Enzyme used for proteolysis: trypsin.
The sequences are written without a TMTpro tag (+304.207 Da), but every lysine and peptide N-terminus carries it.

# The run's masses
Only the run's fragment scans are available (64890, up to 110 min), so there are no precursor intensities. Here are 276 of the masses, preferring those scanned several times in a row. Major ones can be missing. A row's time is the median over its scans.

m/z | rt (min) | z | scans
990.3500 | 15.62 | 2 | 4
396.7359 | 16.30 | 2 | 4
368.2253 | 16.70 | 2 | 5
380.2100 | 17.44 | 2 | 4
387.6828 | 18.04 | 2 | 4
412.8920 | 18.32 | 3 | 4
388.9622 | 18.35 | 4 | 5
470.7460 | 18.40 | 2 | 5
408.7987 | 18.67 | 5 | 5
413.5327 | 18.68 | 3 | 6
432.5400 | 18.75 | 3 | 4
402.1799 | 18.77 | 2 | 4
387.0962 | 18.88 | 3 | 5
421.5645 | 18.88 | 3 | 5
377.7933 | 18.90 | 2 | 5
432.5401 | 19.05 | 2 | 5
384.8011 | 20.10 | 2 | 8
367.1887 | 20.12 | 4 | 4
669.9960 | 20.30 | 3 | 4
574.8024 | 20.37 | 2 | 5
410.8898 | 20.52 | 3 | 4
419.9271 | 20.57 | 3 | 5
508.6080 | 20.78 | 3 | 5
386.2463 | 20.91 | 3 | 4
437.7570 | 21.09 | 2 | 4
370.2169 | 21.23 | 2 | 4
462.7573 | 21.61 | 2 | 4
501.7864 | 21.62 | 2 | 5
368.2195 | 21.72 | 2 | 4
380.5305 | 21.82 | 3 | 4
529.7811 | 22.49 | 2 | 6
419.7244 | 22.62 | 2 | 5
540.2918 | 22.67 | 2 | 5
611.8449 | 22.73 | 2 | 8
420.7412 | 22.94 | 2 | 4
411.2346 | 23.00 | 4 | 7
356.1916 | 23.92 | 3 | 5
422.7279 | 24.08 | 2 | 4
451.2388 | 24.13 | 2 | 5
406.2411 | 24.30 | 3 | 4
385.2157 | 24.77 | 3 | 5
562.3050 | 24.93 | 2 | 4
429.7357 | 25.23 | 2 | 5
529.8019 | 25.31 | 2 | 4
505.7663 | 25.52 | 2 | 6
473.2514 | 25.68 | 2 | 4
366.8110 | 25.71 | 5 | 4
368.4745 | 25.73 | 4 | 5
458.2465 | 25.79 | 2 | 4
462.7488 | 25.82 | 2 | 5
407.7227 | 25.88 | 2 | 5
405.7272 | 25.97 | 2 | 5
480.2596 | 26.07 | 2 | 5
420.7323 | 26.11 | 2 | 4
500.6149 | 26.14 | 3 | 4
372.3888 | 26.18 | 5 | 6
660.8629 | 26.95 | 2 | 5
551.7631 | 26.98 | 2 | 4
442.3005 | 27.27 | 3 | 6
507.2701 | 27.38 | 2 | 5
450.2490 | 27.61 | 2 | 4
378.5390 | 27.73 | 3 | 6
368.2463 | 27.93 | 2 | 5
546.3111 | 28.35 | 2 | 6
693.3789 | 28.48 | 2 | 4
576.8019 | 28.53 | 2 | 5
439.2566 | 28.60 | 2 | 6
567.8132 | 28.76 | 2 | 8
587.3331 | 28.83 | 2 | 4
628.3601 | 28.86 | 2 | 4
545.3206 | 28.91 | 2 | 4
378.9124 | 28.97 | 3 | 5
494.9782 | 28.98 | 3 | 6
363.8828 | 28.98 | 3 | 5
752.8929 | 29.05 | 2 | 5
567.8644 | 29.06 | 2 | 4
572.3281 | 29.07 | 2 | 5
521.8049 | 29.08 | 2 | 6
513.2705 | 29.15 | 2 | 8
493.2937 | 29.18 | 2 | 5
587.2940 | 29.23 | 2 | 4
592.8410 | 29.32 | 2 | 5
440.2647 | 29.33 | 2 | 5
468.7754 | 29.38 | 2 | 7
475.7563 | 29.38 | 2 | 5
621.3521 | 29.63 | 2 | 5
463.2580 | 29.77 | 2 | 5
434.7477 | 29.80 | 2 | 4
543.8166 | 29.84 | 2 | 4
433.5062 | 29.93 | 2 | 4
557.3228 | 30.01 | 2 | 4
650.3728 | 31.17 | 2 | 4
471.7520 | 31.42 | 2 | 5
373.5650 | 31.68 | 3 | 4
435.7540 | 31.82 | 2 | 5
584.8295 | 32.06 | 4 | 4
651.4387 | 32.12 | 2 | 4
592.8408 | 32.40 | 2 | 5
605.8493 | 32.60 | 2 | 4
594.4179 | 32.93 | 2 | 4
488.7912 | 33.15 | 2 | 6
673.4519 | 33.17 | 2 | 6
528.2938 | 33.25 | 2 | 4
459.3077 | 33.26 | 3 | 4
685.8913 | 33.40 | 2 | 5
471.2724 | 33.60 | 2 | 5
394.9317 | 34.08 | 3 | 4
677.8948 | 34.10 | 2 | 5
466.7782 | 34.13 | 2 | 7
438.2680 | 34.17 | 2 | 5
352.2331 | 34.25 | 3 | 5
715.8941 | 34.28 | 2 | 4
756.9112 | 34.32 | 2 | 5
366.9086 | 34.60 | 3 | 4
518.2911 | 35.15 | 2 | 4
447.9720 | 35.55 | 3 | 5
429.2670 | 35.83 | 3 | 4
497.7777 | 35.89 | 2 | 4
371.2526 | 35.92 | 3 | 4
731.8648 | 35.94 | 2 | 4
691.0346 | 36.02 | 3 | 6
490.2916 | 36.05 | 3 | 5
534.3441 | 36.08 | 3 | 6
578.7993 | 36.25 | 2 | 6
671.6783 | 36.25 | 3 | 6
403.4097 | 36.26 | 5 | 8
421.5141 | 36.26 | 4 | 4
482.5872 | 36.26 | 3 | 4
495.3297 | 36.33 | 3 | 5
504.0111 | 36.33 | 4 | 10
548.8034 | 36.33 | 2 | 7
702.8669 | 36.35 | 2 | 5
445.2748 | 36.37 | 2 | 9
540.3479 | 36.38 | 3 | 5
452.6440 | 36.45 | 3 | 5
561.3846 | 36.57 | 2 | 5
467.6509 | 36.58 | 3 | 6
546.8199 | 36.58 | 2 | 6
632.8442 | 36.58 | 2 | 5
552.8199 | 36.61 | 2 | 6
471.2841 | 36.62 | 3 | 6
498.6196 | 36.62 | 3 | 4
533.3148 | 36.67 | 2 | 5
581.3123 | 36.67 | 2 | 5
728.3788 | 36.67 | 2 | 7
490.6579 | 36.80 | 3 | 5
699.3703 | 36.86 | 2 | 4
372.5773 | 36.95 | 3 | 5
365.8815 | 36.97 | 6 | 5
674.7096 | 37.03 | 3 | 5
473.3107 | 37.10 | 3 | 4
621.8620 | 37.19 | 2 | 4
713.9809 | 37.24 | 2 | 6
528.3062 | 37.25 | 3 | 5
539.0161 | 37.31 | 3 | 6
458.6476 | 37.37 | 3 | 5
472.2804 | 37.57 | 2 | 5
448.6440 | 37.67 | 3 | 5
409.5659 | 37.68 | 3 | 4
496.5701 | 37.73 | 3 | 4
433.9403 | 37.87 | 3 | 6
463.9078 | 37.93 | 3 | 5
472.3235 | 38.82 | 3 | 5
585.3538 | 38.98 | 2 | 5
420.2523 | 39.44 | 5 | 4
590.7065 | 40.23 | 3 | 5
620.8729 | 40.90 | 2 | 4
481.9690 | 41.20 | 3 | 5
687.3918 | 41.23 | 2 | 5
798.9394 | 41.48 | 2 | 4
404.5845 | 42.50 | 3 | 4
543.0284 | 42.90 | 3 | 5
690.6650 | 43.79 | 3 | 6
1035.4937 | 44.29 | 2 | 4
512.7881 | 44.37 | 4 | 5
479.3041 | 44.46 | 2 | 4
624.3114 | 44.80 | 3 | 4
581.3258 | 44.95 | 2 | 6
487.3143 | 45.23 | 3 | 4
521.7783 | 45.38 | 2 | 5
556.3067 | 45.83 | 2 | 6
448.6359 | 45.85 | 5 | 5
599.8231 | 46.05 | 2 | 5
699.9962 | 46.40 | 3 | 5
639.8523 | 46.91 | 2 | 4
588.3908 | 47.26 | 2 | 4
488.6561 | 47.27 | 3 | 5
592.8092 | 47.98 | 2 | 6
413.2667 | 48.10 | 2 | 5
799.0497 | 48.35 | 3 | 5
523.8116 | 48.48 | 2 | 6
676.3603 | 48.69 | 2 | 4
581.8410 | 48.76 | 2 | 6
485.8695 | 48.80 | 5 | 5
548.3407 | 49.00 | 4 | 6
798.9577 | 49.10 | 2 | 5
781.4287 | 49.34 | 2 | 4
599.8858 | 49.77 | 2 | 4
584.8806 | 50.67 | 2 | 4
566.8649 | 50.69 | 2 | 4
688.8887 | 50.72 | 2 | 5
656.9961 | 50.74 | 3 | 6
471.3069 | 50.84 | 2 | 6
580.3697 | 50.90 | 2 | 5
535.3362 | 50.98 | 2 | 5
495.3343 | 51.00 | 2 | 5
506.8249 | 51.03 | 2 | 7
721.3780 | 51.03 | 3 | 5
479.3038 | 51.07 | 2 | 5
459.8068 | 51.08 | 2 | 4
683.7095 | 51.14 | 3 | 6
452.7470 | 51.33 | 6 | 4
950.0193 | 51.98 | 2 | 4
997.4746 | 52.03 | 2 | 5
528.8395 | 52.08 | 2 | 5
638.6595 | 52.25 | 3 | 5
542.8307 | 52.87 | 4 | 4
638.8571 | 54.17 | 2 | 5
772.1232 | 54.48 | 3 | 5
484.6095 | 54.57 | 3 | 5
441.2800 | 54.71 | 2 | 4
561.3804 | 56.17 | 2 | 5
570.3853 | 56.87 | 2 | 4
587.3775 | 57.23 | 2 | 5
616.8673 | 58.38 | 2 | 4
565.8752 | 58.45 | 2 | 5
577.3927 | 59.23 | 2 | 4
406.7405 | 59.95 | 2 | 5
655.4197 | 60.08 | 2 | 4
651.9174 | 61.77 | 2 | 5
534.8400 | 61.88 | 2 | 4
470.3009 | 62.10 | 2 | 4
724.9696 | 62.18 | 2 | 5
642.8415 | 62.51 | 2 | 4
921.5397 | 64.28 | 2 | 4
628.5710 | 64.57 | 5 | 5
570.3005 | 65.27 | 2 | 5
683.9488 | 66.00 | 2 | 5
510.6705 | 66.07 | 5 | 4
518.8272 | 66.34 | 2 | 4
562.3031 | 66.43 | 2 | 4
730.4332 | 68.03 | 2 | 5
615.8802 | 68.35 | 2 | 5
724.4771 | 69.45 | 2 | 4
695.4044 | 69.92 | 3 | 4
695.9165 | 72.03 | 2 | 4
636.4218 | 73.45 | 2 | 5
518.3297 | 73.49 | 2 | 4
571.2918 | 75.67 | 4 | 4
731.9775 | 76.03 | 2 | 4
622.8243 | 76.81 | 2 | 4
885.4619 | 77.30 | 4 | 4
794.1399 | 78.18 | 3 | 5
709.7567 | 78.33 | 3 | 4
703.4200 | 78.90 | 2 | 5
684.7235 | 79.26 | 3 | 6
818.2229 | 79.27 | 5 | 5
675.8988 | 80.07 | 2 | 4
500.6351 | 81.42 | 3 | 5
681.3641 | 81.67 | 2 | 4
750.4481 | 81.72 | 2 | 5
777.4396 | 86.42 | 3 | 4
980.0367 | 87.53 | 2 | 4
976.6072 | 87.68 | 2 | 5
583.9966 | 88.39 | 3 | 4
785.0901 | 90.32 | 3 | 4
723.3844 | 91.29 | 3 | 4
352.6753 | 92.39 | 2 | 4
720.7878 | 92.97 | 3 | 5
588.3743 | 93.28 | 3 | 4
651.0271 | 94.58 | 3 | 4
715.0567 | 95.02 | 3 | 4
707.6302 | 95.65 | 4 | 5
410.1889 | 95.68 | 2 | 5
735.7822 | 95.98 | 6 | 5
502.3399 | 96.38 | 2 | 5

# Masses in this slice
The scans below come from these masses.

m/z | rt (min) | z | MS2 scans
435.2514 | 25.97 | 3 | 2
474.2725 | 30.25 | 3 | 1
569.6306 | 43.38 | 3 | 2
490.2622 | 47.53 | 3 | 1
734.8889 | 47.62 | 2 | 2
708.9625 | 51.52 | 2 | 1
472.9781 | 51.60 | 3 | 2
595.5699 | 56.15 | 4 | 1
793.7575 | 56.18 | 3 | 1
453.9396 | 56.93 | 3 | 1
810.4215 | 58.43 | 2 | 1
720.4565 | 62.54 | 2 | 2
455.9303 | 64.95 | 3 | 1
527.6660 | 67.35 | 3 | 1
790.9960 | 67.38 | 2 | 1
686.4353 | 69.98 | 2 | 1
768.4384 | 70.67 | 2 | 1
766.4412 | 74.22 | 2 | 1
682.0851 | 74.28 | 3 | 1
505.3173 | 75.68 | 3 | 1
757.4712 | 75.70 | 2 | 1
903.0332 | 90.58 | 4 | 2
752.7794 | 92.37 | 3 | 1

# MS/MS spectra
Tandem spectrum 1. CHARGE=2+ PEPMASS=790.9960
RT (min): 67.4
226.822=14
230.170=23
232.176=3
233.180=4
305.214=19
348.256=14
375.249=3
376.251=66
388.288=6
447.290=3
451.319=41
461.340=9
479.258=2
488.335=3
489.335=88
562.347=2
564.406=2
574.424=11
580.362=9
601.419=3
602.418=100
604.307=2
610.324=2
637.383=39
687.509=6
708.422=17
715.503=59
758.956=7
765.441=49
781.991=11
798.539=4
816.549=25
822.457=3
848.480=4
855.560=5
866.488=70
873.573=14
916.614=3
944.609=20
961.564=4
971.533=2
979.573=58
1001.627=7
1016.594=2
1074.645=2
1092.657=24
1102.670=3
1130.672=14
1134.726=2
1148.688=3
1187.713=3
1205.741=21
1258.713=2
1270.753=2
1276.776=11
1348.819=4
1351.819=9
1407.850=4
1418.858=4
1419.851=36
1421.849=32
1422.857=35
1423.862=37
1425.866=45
Fragment annotation: 451.319 y1 +K, 580.362 y2 +E, 637.383 y3 +G, 708.422 y4 +A, 765.441 y5 +G, 866.488 y6 +T, 979.573 y7 +I, 1092.657 y8 +I, 1205.741 y9 +L, 376.251 b1 +A, 489.335 b2 +L, 602.418 b3 +I, 715.503 b4 +I, 816.549 b5 +T, 873.573 b6 +G, 944.609 b7 +A, 1001.627 b8 +G, 1130.672 b9 +E, 562.347 y2-H2O, 848.480 y6-H2O, 961.564 y7-H2O, 1074.645 y8-H2O, 798.539 b5-H2O, 855.560 b6-H2O, 348.256 a1, 461.340 a2, 574.424 a3, 687.509 a4, 916.614 a7, 1102.670 a9, 781.991 p-H2O^2, 305.214 cleaved tag
Matches:
1. ALIITGAGEK (almost certain, 99%)

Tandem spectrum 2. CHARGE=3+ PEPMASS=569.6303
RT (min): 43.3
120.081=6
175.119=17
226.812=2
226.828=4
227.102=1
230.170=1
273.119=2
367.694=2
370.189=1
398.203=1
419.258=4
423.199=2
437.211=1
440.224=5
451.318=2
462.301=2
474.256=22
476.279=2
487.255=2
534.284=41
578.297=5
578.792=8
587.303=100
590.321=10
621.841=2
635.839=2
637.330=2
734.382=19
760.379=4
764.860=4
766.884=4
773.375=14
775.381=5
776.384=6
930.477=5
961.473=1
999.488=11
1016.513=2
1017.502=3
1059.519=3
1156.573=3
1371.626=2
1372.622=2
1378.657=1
Fragment annotation: 175.119 y1 +R, 437.211 y3 +FD, 637.330 y5 +TV, 734.382 y6 +P, 367.694 y6^2, 474.256 y8^2 +GR, 587.303 y10^2 +PE, 419.258 b1 +N, 534.284 b2 +D, 760.379 b4 +PE, 487.255 b6^2 +GR, 635.839 b9^2 +PTV, 766.884 b11^2 +FD, 273.119 y2-NH3, 930.477 y8-NH3, 1059.519 y9-NH3, 1156.573 y10-NH3, 578.297 y10-H2O^2, 578.792 y10-NH3^2, 227.102 internal-PE, 440.224 internal-PEGR, 120.081 imm(F)
Matches:
1. NDPEGRPTVFDR (almost certain, 99%)

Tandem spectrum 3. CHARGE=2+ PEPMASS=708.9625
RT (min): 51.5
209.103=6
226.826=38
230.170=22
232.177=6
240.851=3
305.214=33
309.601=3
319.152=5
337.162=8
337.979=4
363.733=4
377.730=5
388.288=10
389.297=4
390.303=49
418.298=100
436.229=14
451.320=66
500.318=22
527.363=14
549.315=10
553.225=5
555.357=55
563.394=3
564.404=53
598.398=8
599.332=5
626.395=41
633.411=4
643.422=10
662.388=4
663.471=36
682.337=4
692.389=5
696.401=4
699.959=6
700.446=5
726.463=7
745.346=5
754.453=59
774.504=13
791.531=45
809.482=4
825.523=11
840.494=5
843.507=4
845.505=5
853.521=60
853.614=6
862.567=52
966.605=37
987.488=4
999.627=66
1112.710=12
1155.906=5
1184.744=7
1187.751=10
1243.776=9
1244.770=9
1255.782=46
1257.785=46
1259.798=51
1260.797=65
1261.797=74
Fragment annotation: 451.320 y1 +K, 564.404 y2 +L, 663.471 y3 +V, 791.531 y4 +Q, 862.567 y5 +A, 999.627 y6 +H, 500.318 y6^2, 418.298 b1 +I, 555.357 b2 +H, 626.395 b3 +A, 754.453 b4 +Q, 377.730 b4^2, 853.521 b5 +V, 966.605 b6 +L, 774.504 y4-NH3, 390.303 a1, 527.363 a2, 598.398 a3, 825.523 a5, 699.959 p-H2O^2, 700.446 p-NH3^2, 209.103 internal-HA, 337.162 internal-HAQ, 436.229 internal-HAQV, 305.214 cleaved tag
Matches:
1. IHAQVLK (almost certain, 99%)

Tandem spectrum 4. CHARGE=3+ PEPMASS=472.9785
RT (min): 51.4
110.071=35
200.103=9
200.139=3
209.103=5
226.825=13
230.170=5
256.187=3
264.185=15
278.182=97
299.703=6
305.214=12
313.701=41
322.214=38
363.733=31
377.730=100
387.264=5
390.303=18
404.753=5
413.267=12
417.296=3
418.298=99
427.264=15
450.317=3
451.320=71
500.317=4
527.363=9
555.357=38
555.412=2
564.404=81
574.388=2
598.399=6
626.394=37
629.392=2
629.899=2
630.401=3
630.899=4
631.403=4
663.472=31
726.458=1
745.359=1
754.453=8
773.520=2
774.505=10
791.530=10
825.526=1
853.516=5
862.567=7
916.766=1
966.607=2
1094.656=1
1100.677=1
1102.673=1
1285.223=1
The same neutral mass as scan 3, in a different charge state and at about the same time. Shared peaks include scan 3's b5, b6, y1, y2, y3, y4, y5 and y6^2.
Fragment annotation: 451.320 y1 +K, 564.404 y2 +L, 663.472 y3 +V, 791.530 y4 +Q, 862.567 y5 +A, 500.317 y6^2 +H, 418.298 b1 +I, 555.357 b2 +H, 278.182 b2^2, 626.394 b3 +A, 313.701 b3^2, 754.453 b4 +Q, 377.730 b4^2, 853.516 b5 +V, 427.264 b5^2, 966.607 b6 +L, 773.520 y4-H2O, 774.505 y4-NH3, 390.303 a1, 527.363 a2, 598.399 a3, 726.458 a4, 825.526 a5, 200.103 internal-AQ, 209.103 internal-HA, 110.071 imm(H), 305.214 cleaved tag
Matches:
1. IHAQVLK (almost certain, 99%)

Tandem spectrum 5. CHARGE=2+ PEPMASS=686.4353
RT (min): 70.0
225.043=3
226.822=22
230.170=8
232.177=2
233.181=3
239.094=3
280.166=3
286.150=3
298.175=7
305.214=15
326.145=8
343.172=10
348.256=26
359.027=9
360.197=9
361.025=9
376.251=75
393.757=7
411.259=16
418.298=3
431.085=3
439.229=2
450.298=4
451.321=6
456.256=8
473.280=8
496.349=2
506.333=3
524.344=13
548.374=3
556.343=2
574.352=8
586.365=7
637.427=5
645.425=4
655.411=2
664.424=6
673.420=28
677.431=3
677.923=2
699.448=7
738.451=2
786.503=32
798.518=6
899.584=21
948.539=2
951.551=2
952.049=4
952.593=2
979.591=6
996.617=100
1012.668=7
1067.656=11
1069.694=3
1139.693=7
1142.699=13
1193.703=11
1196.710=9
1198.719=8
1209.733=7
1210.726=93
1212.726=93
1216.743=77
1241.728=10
Fragment annotation: 360.197 y3 +GQR, 473.280 y4 +I, 586.365 y5 +I, 699.448 y6 +L, 798.518 y7 +V, 996.617 y9 +PT, 376.251 b1 +A, 574.352 b3 +PT, 673.420 b4 +V, 786.503 b5 +L, 899.584 b6 +I, 1012.668 b7 +I, 1069.694 b8 +G, 286.150 y2-NH3, 343.172 y3-NH3, 456.256 y4-NH3, 979.591 y9-NH3, 556.343 b3-H2O, 655.411 b4-H2O, 348.256 a1, 645.425 a4, 677.431 p-H2O^2, 677.923 p-NH3^2, 280.166 internal-PTV-H2O, 298.175 internal-PTV, 411.259 internal-PTVL, 524.344 internal-PTVLI, 637.427 internal-PTVLII, 305.214 cleaved tag
Matches:
1. APTVLIIGQR (almost certain, 99%)

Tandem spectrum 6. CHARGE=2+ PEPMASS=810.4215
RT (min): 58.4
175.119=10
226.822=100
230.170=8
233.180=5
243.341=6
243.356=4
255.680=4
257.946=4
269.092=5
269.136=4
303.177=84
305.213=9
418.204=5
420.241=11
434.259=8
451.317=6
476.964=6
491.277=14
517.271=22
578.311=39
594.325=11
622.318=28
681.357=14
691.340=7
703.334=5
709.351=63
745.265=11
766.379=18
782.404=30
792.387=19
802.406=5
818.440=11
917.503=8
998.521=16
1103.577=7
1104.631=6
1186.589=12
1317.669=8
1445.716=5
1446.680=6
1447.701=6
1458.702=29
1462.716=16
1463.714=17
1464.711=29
Fragment annotation: 175.119 y1 +R, 303.177 y2 +Q, 418.204 y3 +D, 517.271 y4 +V, 703.334 y6 +AD, 802.406 y7 +V, 998.521 y9 +PV, 1186.589 y11 +GM, 434.259 b1 +E, 491.277 b2 +G, 622.318 b3 +M, 818.440 b5 +PV, 917.503 b6 +V, 1103.577 b8 +AD, 1317.669 b10 +VD, 1445.716 b11 +Q, 594.325 a3, 305.213 cleaved tag
Matches:
1. EGMPVVADVDQR (almost certain, 99%)

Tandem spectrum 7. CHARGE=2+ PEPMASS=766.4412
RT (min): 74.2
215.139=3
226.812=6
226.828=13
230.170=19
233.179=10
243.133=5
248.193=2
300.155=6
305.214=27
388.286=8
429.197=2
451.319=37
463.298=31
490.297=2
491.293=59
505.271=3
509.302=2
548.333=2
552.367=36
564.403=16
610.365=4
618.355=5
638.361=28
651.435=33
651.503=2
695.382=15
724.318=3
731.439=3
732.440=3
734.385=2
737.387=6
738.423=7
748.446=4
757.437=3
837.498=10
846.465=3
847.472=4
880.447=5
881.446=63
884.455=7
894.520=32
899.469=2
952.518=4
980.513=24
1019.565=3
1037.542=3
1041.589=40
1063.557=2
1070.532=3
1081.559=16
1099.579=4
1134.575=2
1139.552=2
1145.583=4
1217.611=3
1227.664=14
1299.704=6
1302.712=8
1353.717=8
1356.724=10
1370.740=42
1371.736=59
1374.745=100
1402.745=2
Fragment annotation: 451.319 y1 +K, 552.367 y2 +T, 651.435 y3 +V, 837.498 y5 +AD, 894.520 y6 +G, 1041.589 y7 +F, 491.293 b1 +W, 638.361 b2 +F, 695.382 b3 +G, 881.446 b5 +AD, 980.513 b6 +V, 1081.559 b7 +T, 748.446 y4-H2O, 1063.557 b7-H2O, 463.298 a1, 610.365 a2, 952.518 a6, 757.437 p-H2O^2, 305.214 cleaved tag
Matches:
1. WFGADVTK (almost certain, 99%)

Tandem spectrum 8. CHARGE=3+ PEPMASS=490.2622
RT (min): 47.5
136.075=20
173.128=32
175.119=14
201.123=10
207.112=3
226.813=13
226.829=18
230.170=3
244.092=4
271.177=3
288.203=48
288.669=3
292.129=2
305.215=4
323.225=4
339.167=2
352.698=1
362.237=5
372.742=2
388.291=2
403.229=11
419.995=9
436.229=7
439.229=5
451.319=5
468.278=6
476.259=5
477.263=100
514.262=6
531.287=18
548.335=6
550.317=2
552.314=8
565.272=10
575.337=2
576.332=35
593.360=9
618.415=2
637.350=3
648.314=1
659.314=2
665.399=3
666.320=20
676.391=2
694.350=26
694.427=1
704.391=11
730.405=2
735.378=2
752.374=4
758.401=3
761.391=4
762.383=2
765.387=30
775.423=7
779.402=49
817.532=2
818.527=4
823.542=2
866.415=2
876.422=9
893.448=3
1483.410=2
Fragment annotation: 175.119 y1 +R, 288.203 y2 +I, 403.229 y3 +D, 531.287 y4 +Q, 694.350 y5 +Y, 765.387 y6 +A, 893.448 y7 +Q, 362.237 b1 +G, 477.263 b2 +D, 576.332 b3 +V, 704.391 b4 +Q, 775.423 b5 +A, 271.177 y2-NH3, 514.262 y4-NH3, 339.167 y5-NH3^2, 876.422 y7-NH3, 758.401 b5-NH3, 548.335 a3, 676.391 a4, 244.092 internal-QD, 292.129 internal-YQ, 136.075 imm(Y), 305.215 cleaved tag
Matches:
1. GDVQAYQDIR (almost certain, 99%)

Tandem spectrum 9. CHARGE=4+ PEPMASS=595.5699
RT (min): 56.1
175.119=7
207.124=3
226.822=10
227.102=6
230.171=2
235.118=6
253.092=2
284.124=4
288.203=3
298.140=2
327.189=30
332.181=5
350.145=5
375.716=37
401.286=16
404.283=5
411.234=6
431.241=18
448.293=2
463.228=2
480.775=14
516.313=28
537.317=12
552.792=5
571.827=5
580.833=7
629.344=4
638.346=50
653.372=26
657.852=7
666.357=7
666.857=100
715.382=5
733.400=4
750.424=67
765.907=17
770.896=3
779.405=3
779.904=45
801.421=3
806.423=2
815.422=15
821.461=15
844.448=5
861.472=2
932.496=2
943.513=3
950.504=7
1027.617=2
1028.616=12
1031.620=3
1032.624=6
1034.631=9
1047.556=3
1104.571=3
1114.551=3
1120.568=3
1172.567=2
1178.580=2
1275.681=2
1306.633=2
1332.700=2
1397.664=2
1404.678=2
Fragment annotation: 175.119 y1 +R, 288.203 y2 +L, 401.286 y3 +I, 516.313 y4 +D, 653.372 y5 +H, 327.189 y5^2, 750.424 y6 +P, 375.716 y6^2, 821.461 y7 +A, 411.234 y7^2, 950.504 y8 +E, 1047.556 y9 +P, 1104.571 y10 +G, 552.792 y10^2, 1306.633 y12 +SD, 404.283 b1 +V, 861.472 b5, 431.241 b5^2, 480.775 b6^2 +V, 537.317 b7^2 +I, 580.833 b8^2 +S, 1275.681 b9 +D, 638.346 b9^2, 1332.700 b10 +G, 666.857 b10^2, 715.382 b11^2 +P, 779.904 b12^2 +E, 815.422 b13^2 +A, 733.400 y6-NH3, 844.448 b5-NH3, 943.513 b6-NH3, 571.827 b8-H2O^2, 629.344 b9-H2O^2, 657.852 b10-H2O^2, 770.896 b12-H2O^2, 806.423 b13-H2O^2, 207.124 internal-PH-CO, 227.102 internal-PE, 235.118 internal-PH, 253.092 internal-HD, 284.124 internal-GPE, 298.140 internal-PEA, 350.145 internal-PHD, 463.228 internal-PHDI
Matches:
1. VERGDVISDGPEAPHDILR (almost certain, 99%)

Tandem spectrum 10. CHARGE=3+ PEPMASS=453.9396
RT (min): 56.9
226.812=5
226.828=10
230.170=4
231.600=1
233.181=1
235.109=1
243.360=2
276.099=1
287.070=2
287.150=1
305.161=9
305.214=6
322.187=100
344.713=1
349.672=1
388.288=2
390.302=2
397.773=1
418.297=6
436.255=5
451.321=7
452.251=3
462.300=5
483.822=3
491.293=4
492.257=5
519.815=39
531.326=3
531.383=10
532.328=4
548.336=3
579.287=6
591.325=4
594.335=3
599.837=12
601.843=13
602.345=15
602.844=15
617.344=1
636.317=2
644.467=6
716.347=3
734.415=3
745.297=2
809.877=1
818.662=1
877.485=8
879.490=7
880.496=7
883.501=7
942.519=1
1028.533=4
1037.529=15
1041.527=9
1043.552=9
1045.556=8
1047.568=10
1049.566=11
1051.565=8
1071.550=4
Fragment annotation: 492.257 y4, 579.287 y5 +S, 716.347 y6 +H, 942.519 y8 +IL, 418.297 b1 +I, 531.383 b2 +I, 644.467 b3 +L, 349.672 y6-H2O^2, 390.302 a1, 305.214 cleaved tag
Matches:
1. IILHSPYGR (about even, 60%)

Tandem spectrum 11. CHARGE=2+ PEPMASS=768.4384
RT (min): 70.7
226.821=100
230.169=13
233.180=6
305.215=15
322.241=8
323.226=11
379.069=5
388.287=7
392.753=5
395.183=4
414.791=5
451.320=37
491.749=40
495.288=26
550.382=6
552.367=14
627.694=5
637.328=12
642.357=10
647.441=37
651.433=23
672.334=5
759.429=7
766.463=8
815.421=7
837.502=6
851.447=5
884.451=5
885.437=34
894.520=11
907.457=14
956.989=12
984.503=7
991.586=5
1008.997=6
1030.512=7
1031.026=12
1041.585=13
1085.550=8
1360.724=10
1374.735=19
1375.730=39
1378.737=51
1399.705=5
Relative to scan 7, this peptide measures about 3.99 Da heavier. Shared peaks include scan 7's y1, y2, y3, y5, y6 and y7. Shifted by that mass: scan 7's b1 to 495.288, b2 to 642.357, b5 to 885.437, b6 to 984.503, b7 to 1085.550.
Fragment annotation: 451.320 y1 +K, 552.367 y2 +T, 651.433 y3 +V, 766.463 y4 +D, 837.502 y5 +A, 894.520 y6 +G, 1041.585 y7 +F, 495.288 b1 +W(kyn), 642.357 b2 +F, 885.437 b5 +GAD, 984.503 b6 +V, 1085.550 b7 +T, 759.429 p-H2O^2, 305.215 cleaved tag
Matches:
1. W(kyn)FGADVTK (highly likely, 90%)

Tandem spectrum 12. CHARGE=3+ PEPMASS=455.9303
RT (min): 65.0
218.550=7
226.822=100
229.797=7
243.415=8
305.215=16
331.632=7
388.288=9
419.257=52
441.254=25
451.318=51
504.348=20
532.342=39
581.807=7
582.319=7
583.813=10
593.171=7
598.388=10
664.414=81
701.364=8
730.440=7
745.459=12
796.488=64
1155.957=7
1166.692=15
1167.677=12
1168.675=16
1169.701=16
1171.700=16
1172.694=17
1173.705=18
Fragment annotation: nothing assigned
Matches: no peptide assigned

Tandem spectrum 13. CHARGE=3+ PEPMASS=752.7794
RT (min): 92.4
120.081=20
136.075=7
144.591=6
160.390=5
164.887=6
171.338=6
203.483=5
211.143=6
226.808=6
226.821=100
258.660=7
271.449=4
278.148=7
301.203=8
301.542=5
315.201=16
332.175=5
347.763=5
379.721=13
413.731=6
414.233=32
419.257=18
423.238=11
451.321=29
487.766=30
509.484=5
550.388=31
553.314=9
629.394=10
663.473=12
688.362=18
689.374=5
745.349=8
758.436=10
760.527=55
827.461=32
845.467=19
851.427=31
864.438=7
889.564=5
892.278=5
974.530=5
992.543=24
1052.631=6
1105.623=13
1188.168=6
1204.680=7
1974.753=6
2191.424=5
Fragment annotation: 451.321 y1 +K, 550.388 y2 +V, 663.473 y3 +I, 760.527 y4 +P, 889.564 y5 +E, 1052.631 y6 +Y, 419.257 b1 +N, 629.394 b3 +PL, 758.436 b4 +E, 845.467 b5 +S, 992.543 b6 +F, 1105.623 b7 +L, 1204.680 b8 +V, 827.461 b5-H2O, 974.530 b6-H2O, 211.143 internal-PL, 120.081 imm(F), 136.075 imm(Y)
Matches:
1. NPLESFLVYEPIVK (almost certain, 99%)

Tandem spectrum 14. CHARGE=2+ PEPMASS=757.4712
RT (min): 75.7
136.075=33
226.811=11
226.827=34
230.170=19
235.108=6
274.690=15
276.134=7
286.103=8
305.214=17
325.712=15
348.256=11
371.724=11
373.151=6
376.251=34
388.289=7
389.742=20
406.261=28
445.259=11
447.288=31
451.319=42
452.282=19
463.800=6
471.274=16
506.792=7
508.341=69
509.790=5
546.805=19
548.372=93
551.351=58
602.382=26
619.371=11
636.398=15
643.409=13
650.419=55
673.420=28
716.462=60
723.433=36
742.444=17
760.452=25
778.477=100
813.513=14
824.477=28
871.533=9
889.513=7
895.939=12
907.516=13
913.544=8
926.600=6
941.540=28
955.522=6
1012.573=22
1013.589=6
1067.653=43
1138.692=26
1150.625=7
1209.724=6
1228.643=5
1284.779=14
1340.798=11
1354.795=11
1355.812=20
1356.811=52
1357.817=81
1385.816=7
Fragment annotation: 871.533 y8, 1067.653 y10 +PV, 1138.692 y11 +A, 376.251 b1 +A, 447.288 b2 +A, 643.409 b4 +PV, 813.513 b6 +LG, 926.600 b7 +I, 348.256 a1, 305.214 cleaved tag
Matches:
1. AAPVLGIALTQR (highly likely, 90%)
Another precursor seems to contribute: FVVQYATDSMTSQGK, 3+, precursor 757.40. Ions: 451.319 y1, 508.341 y2, 551.351 b2, 636.398 y3, 650.419 b3, 723.433 y4, 778.477 b4, 824.477 y5, 941.540 b5, 955.522 y6, 1012.573 b6, 1228.643 b8

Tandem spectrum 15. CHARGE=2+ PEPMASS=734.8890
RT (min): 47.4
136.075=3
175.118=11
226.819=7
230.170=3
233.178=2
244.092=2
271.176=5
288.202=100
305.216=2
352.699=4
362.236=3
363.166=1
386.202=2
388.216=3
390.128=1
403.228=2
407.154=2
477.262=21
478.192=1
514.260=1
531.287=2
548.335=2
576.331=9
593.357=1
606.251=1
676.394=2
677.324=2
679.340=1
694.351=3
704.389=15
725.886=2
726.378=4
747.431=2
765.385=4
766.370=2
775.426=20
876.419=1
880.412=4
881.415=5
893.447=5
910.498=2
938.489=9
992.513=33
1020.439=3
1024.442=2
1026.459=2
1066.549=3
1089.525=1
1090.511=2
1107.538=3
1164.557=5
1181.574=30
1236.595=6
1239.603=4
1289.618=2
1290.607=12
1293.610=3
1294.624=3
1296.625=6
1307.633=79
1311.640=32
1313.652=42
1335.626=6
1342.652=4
The same neutral mass as scan 8, at another charge and at about the same time. The peaks in common include scan 8's b5, y1, y2, y3, y4, y5, y6 and y7.
Fragment annotation: 175.118 y1 +R, 288.202 y2 +I, 403.228 y3 +D, 531.287 y4 +Q, 694.351 y5 +Y, 765.385 y6 +A, 893.447 y7 +Q, 992.513 y8 +V, 1107.538 y9 +D, 362.236 b1 +G, 477.262 b2 +D, 576.331 b3 +V, 704.389 b4 +Q, 775.426 b5 +A, 938.489 b6 +Y, 1066.549 b7 +Q, 1181.574 b8 +D, 271.176 y2-NH3, 386.202 y3-NH3, 514.260 y4-NH3, 677.324 y5-NH3, 876.419 y7-NH3, 1089.525 y9-H2O, 1090.511 y9-NH3, 1164.557 b8-NH3, 548.335 a3, 676.394 a4, 747.431 a5, 910.498 a6, 725.886 p-H2O^2, 726.378 p-NH3^2, 244.092 internal-QD, 363.166 internal-QAY, 407.154 internal-YQD, 478.192 internal-AYQD, 136.075 imm(Y), 305.216 cleaved tag
Matches:
1. GDVQAYQDIR (almost certain, 99%)

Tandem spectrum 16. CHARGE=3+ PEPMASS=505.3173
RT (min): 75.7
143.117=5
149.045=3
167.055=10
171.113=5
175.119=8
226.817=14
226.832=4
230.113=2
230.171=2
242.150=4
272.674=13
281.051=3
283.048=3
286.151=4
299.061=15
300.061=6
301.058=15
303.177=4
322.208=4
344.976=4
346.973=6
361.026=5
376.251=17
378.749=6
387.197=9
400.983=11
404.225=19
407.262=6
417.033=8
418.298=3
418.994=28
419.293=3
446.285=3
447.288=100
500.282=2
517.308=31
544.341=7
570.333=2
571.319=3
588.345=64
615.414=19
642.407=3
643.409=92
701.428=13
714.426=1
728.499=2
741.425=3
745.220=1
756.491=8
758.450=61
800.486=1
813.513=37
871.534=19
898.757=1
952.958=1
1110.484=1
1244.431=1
Same neutral mass as scan 14, in a different charge state and at about the same time. Recurring here: scan 14's b1, b2, b4, b6 and y8.
Fragment annotation: 175.119 y1 +R, 303.177 y2 +Q, 404.225 y3 +T, 517.308 y4 +L, 588.345 y5 +A, 701.428 y6 +I, 758.450 y7 +G, 871.534 y8 +L, 376.251 b1 +A, 447.288 b2 +A, 544.341 b3 +P, 643.409 b4 +V, 756.491 b5 +L, 813.513 b6 +G, 286.151 y2-NH3, 387.197 y3-NH3, 500.282 y4-NH3, 570.333 y5-H2O, 571.319 y5-NH3, 741.425 y7-NH3, 419.293 a2, 615.414 a4, 728.499 a5, 143.117 internal-LG-CO, 171.113 internal-LG, 230.113 internal-TQ, 242.150 internal-GIA
Matches:
1. AAPVLGIALTQR (almost certain, 99%)

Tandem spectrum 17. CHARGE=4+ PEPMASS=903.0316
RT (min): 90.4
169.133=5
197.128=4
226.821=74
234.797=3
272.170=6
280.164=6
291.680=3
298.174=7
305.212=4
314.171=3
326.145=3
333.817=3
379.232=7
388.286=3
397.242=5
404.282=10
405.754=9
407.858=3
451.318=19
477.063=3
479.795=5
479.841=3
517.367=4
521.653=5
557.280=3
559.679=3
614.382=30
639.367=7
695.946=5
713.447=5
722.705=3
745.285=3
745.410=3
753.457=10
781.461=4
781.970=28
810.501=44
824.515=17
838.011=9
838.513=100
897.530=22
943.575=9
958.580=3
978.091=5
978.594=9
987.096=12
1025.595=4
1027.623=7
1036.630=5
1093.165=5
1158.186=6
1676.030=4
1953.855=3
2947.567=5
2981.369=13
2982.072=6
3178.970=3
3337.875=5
Fragment annotation: 451.318 y1 +K, 614.382 y2 +Y, 713.447 y3 +V, 810.501 y4 +P, 405.754 y4^2, 897.530 y5 +S, 1025.595 y6 +Q, 404.282 b1 +V, 517.367 b2 +I, 958.580 b6, 695.946 b7^2 +K, 753.457 b8^2 +D, 781.970 b9^2 +G, 1676.030 b10 +I, 838.513 b10^2, 943.575 b12^2 +PL, 987.096 b13^2 +S, 1036.630 b14^2 +V, 1093.165 b15^2 +I, 397.242 y4-NH3^2, 978.091 b13-H2O^2, 1027.623 b14-H2O^2, 169.133 internal-PV-CO, 197.128 internal-PV, 280.164 internal-PLS-H2O, 298.174 internal-PLS, 314.171 internal-IEA, 639.367 internal-PLSVIE, 305.212 cleaved tag, 978.594 b13-H2O^2 M+1
Matches:
1. VIEQAIKDGIPLSVIEAAQQSPVYK (almost certain, 99%)

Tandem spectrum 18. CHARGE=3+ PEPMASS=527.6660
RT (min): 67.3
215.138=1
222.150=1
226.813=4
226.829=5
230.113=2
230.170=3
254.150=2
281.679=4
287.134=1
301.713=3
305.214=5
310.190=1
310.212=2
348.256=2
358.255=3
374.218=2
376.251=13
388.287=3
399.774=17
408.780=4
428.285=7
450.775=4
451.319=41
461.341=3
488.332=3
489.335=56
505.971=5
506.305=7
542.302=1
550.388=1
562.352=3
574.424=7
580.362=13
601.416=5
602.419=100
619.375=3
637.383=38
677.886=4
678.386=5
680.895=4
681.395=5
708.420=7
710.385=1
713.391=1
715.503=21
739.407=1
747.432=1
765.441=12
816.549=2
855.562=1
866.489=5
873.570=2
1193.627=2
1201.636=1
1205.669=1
The same neutral mass as scan 1, at another charge and at about the same time. Recurring here: that scan's b5, b6, y1, y2, y3, y4, y5 and y6.
Fragment annotation: 451.319 y1 +K, 580.362 y2 +E, 637.383 y3 +G, 708.420 y4 +A, 765.441 y5 +G, 866.489 y6 +T, 376.251 b1 +A, 489.335 b2 +L, 602.419 b3 +I, 715.503 b4 +I, 816.549 b5 +T, 873.570 b6 +G, 562.352 y2-H2O, 281.679 y2-H2O^2, 619.375 y3-H2O, 310.190 y3-H2O^2, 747.432 y5-H2O, 374.218 y5-H2O^2, 855.562 b6-H2O, 348.256 a1, 461.341 a2, 574.424 a3, 215.138 internal-IT, 230.113 internal-TGA, 287.134 internal-TGAG, 305.214 cleaved tag
Matches:
1. ALIITGAGEK (almost certain, 99%)

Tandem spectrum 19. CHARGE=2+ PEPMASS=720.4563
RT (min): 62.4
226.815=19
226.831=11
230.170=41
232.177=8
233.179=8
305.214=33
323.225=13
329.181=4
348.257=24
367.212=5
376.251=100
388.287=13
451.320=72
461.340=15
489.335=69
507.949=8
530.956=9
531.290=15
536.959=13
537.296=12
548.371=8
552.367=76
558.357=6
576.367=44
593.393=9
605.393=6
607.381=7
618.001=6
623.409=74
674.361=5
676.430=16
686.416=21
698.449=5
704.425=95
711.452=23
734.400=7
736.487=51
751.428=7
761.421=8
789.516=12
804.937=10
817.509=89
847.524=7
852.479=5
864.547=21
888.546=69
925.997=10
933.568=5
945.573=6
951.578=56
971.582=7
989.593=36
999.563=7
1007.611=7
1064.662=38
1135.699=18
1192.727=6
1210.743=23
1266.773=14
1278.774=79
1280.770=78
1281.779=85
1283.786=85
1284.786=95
Fragment annotation: 451.320 y1 +K, 552.367 y2 +T, 623.409 y3 +A, 736.487 y4 +L, 864.547 y5 +Q, 951.578 y6 +S, 1064.662 y7 +L, 376.251 b1 +A, 489.335 b2 +L, 576.367 b3 +S, 704.425 b4 +Q, 817.509 b5 +L, 888.546 b6 +A, 989.593 b7 +T, 605.393 y3-H2O, 847.524 y5-NH3, 933.568 y6-H2O, 558.357 b3-H2O, 686.416 b4-H2O, 971.582 b7-H2O, 348.257 a1, 461.340 a2, 548.371 a3, 676.430 a4, 789.516 a5, 711.452 p-H2O^2, 329.181 internal-LSQ, 305.214 cleaved tag
Matches:
1. ALSQLATK (almost certain, 99%)

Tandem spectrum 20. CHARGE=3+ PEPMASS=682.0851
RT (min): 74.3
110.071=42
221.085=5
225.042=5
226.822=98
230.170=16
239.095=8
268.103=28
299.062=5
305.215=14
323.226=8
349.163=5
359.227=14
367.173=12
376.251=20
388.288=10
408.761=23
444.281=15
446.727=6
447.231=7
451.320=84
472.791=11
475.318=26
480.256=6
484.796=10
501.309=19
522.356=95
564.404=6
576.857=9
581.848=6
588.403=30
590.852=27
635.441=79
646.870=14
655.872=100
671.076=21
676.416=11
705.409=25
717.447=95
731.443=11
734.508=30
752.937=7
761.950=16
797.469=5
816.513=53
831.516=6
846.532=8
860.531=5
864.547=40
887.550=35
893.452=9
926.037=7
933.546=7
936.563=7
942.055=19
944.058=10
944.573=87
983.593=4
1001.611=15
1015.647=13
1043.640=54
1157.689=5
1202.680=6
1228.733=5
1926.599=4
Fragment annotation: nothing assigned
Matches: no confident match

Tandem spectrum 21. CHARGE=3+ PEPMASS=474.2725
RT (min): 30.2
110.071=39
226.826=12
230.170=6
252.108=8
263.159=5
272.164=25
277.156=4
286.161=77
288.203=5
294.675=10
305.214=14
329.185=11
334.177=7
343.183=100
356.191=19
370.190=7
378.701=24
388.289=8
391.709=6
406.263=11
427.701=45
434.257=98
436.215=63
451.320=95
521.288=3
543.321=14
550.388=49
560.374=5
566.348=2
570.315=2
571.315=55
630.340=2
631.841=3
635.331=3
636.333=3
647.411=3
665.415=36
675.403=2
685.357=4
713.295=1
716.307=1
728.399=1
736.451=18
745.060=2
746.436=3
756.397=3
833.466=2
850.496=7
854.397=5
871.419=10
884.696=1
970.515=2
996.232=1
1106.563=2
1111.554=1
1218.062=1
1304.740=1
Fragment annotation: 451.320 y1 +K, 550.388 y2 +V, 665.415 y3 +D, 736.451 y4 +A, 850.496 y5 +N, 434.257 b1 +E, 571.315 b2 +H, 286.161 b2^2, 685.357 b3 +N, 343.183 b3^2, 756.397 b4 +A, 378.701 b4^2, 871.419 b5 +D, 436.215 b5^2, 647.411 y3-H2O, 833.466 y5-NH3, 277.156 b2-H2O^2, 334.177 b3-H2O^2, 370.190 b4-NH3^2, 854.397 b5-NH3, 427.701 b5-NH3^2, 406.263 a1, 543.321 a2, 728.399 a4, 252.108 internal-HN, 110.071 imm(H), 305.214 cleaved tag
Matches:
1. EHNADVK (almost certain, 99%)

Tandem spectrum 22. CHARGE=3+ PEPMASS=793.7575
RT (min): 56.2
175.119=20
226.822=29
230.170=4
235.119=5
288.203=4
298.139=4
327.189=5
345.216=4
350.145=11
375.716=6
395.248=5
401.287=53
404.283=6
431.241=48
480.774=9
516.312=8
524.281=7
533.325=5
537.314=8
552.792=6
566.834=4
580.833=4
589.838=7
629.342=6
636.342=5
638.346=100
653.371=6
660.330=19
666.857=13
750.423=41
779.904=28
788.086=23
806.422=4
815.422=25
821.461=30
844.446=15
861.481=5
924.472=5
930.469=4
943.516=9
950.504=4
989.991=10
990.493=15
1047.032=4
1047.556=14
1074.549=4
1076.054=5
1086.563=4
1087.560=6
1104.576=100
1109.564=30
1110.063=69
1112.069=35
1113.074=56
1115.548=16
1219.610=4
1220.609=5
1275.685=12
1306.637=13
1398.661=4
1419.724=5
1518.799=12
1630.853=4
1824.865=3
Same neutral mass as scan 9, at another charge and at about the same time. The peaks in common include scan 9's y6, y6^2, y7, y8, y9, y10, y10^2 and y12.
Fragment annotation: 175.119 y1 +R, 288.203 y2 +L, 401.287 y3 +I, 516.312 y4 +D, 653.371 y5 +H, 327.189 y5^2, 750.423 y6 +P, 375.716 y6^2, 821.461 y7 +A, 950.504 y8 +E, 1047.556 y9 +P, 524.281 y9^2, 1104.576 y10 +G, 552.792 y10^2, 1219.610 y11 +D, 1306.637 y12 +S, 1419.724 y13 +I, 1518.799 y14 +V, 404.283 b1 +V, 533.325 b2 +E, 345.216 b3^2 +R, 861.481 b5 +GD, 431.241 b5^2, 480.774 b6^2 +V, 537.314 b7^2 +I, 580.833 b8^2 +S, 1275.685 b9 +D, 638.346 b9^2, 666.857 b10^2 +G, 779.904 b12^2 +PE, 815.422 b13^2 +A, 989.991 b16^2 +PHD, 636.342 y5-NH3, 1086.563 y10-H2O, 1087.560 y10-NH3, 844.446 b5-NH3, 943.516 b6-NH3, 629.342 b9-H2O^2, 806.422 b13-H2O^2, 788.086 p-NH3^3, 235.119 internal-PH, 298.139 internal-PEA, 350.145 internal-PHD, 990.493 b16^2 M+1, 1220.609 y11 M+1
Matches:
1. VERGDVISDGPEAPHDILR (almost certain, 99%)

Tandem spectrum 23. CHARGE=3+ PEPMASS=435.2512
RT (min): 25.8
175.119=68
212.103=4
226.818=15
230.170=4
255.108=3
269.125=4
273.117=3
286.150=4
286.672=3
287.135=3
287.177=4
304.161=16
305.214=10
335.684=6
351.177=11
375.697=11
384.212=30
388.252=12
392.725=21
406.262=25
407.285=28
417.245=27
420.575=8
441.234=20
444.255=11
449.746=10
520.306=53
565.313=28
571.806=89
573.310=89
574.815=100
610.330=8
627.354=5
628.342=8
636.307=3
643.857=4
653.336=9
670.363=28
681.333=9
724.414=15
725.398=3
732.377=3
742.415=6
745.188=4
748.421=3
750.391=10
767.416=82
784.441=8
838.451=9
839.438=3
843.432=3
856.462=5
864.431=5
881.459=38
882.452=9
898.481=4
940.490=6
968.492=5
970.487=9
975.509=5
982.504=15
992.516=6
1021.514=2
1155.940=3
Fragment annotation: 175.119 y1 +R, 304.161 y2 +E, 417.245 y3 +I, 287.177 y4^2 +R, 784.441 y6 +PN, 392.725 y6^2, 898.481 y7 +N, 449.746 y7^2, 406.262 b1 +T, 520.306 b2 +N, 444.255 b5^2 +PNR, 565.313 b7^2 +IE, 286.150 y2-H2O, 287.135 y2-NH3, 670.363 y5-NH3, 335.684 y5-NH3^2, 767.416 y6-NH3, 384.212 y6-NH3^2, 881.459 y7-NH3, 441.234 y7-NH3^2, 212.103 internal-NP, 610.330 internal-PNRIE, 305.214 cleaved tag
Matches:
1. TNPNRIER (almost certain, 99%)

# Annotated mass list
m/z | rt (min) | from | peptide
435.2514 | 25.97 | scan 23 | TNPNRIER
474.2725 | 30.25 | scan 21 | EHNADVK
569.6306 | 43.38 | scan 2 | NDPEGRPTVFDR
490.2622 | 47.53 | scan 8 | GDVQAYQDIR
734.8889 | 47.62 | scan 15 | GDVQAYQDIR
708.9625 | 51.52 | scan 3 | IHAQVLK
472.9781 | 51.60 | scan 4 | IHAQVLK
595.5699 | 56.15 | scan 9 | VERGDVISDGPEAPHDILR
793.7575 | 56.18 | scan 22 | VERGDVISDGPEAPHDILR
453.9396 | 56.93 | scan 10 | IILHSPYGR (uncertain)
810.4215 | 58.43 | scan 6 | EGMPVVADVDQR
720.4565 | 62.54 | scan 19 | ALSQLATK
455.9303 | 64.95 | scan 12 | not assigned
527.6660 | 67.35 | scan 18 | ALIITGAGEK
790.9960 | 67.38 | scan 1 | ALIITGAGEK
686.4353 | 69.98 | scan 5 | APTVLIIGQR
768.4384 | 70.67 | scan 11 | W(kyn)FGADVTK
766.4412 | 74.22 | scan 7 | WFGADVTK
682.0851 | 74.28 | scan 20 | not assigned
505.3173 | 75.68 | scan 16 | AAPVLGIALTQR
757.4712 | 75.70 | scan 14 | AAPVLGIALTQR
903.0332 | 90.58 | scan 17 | VIEQAIKDGIPLSVIEAAQQSPVYK
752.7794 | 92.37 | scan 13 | NPLESFLVYEPIVK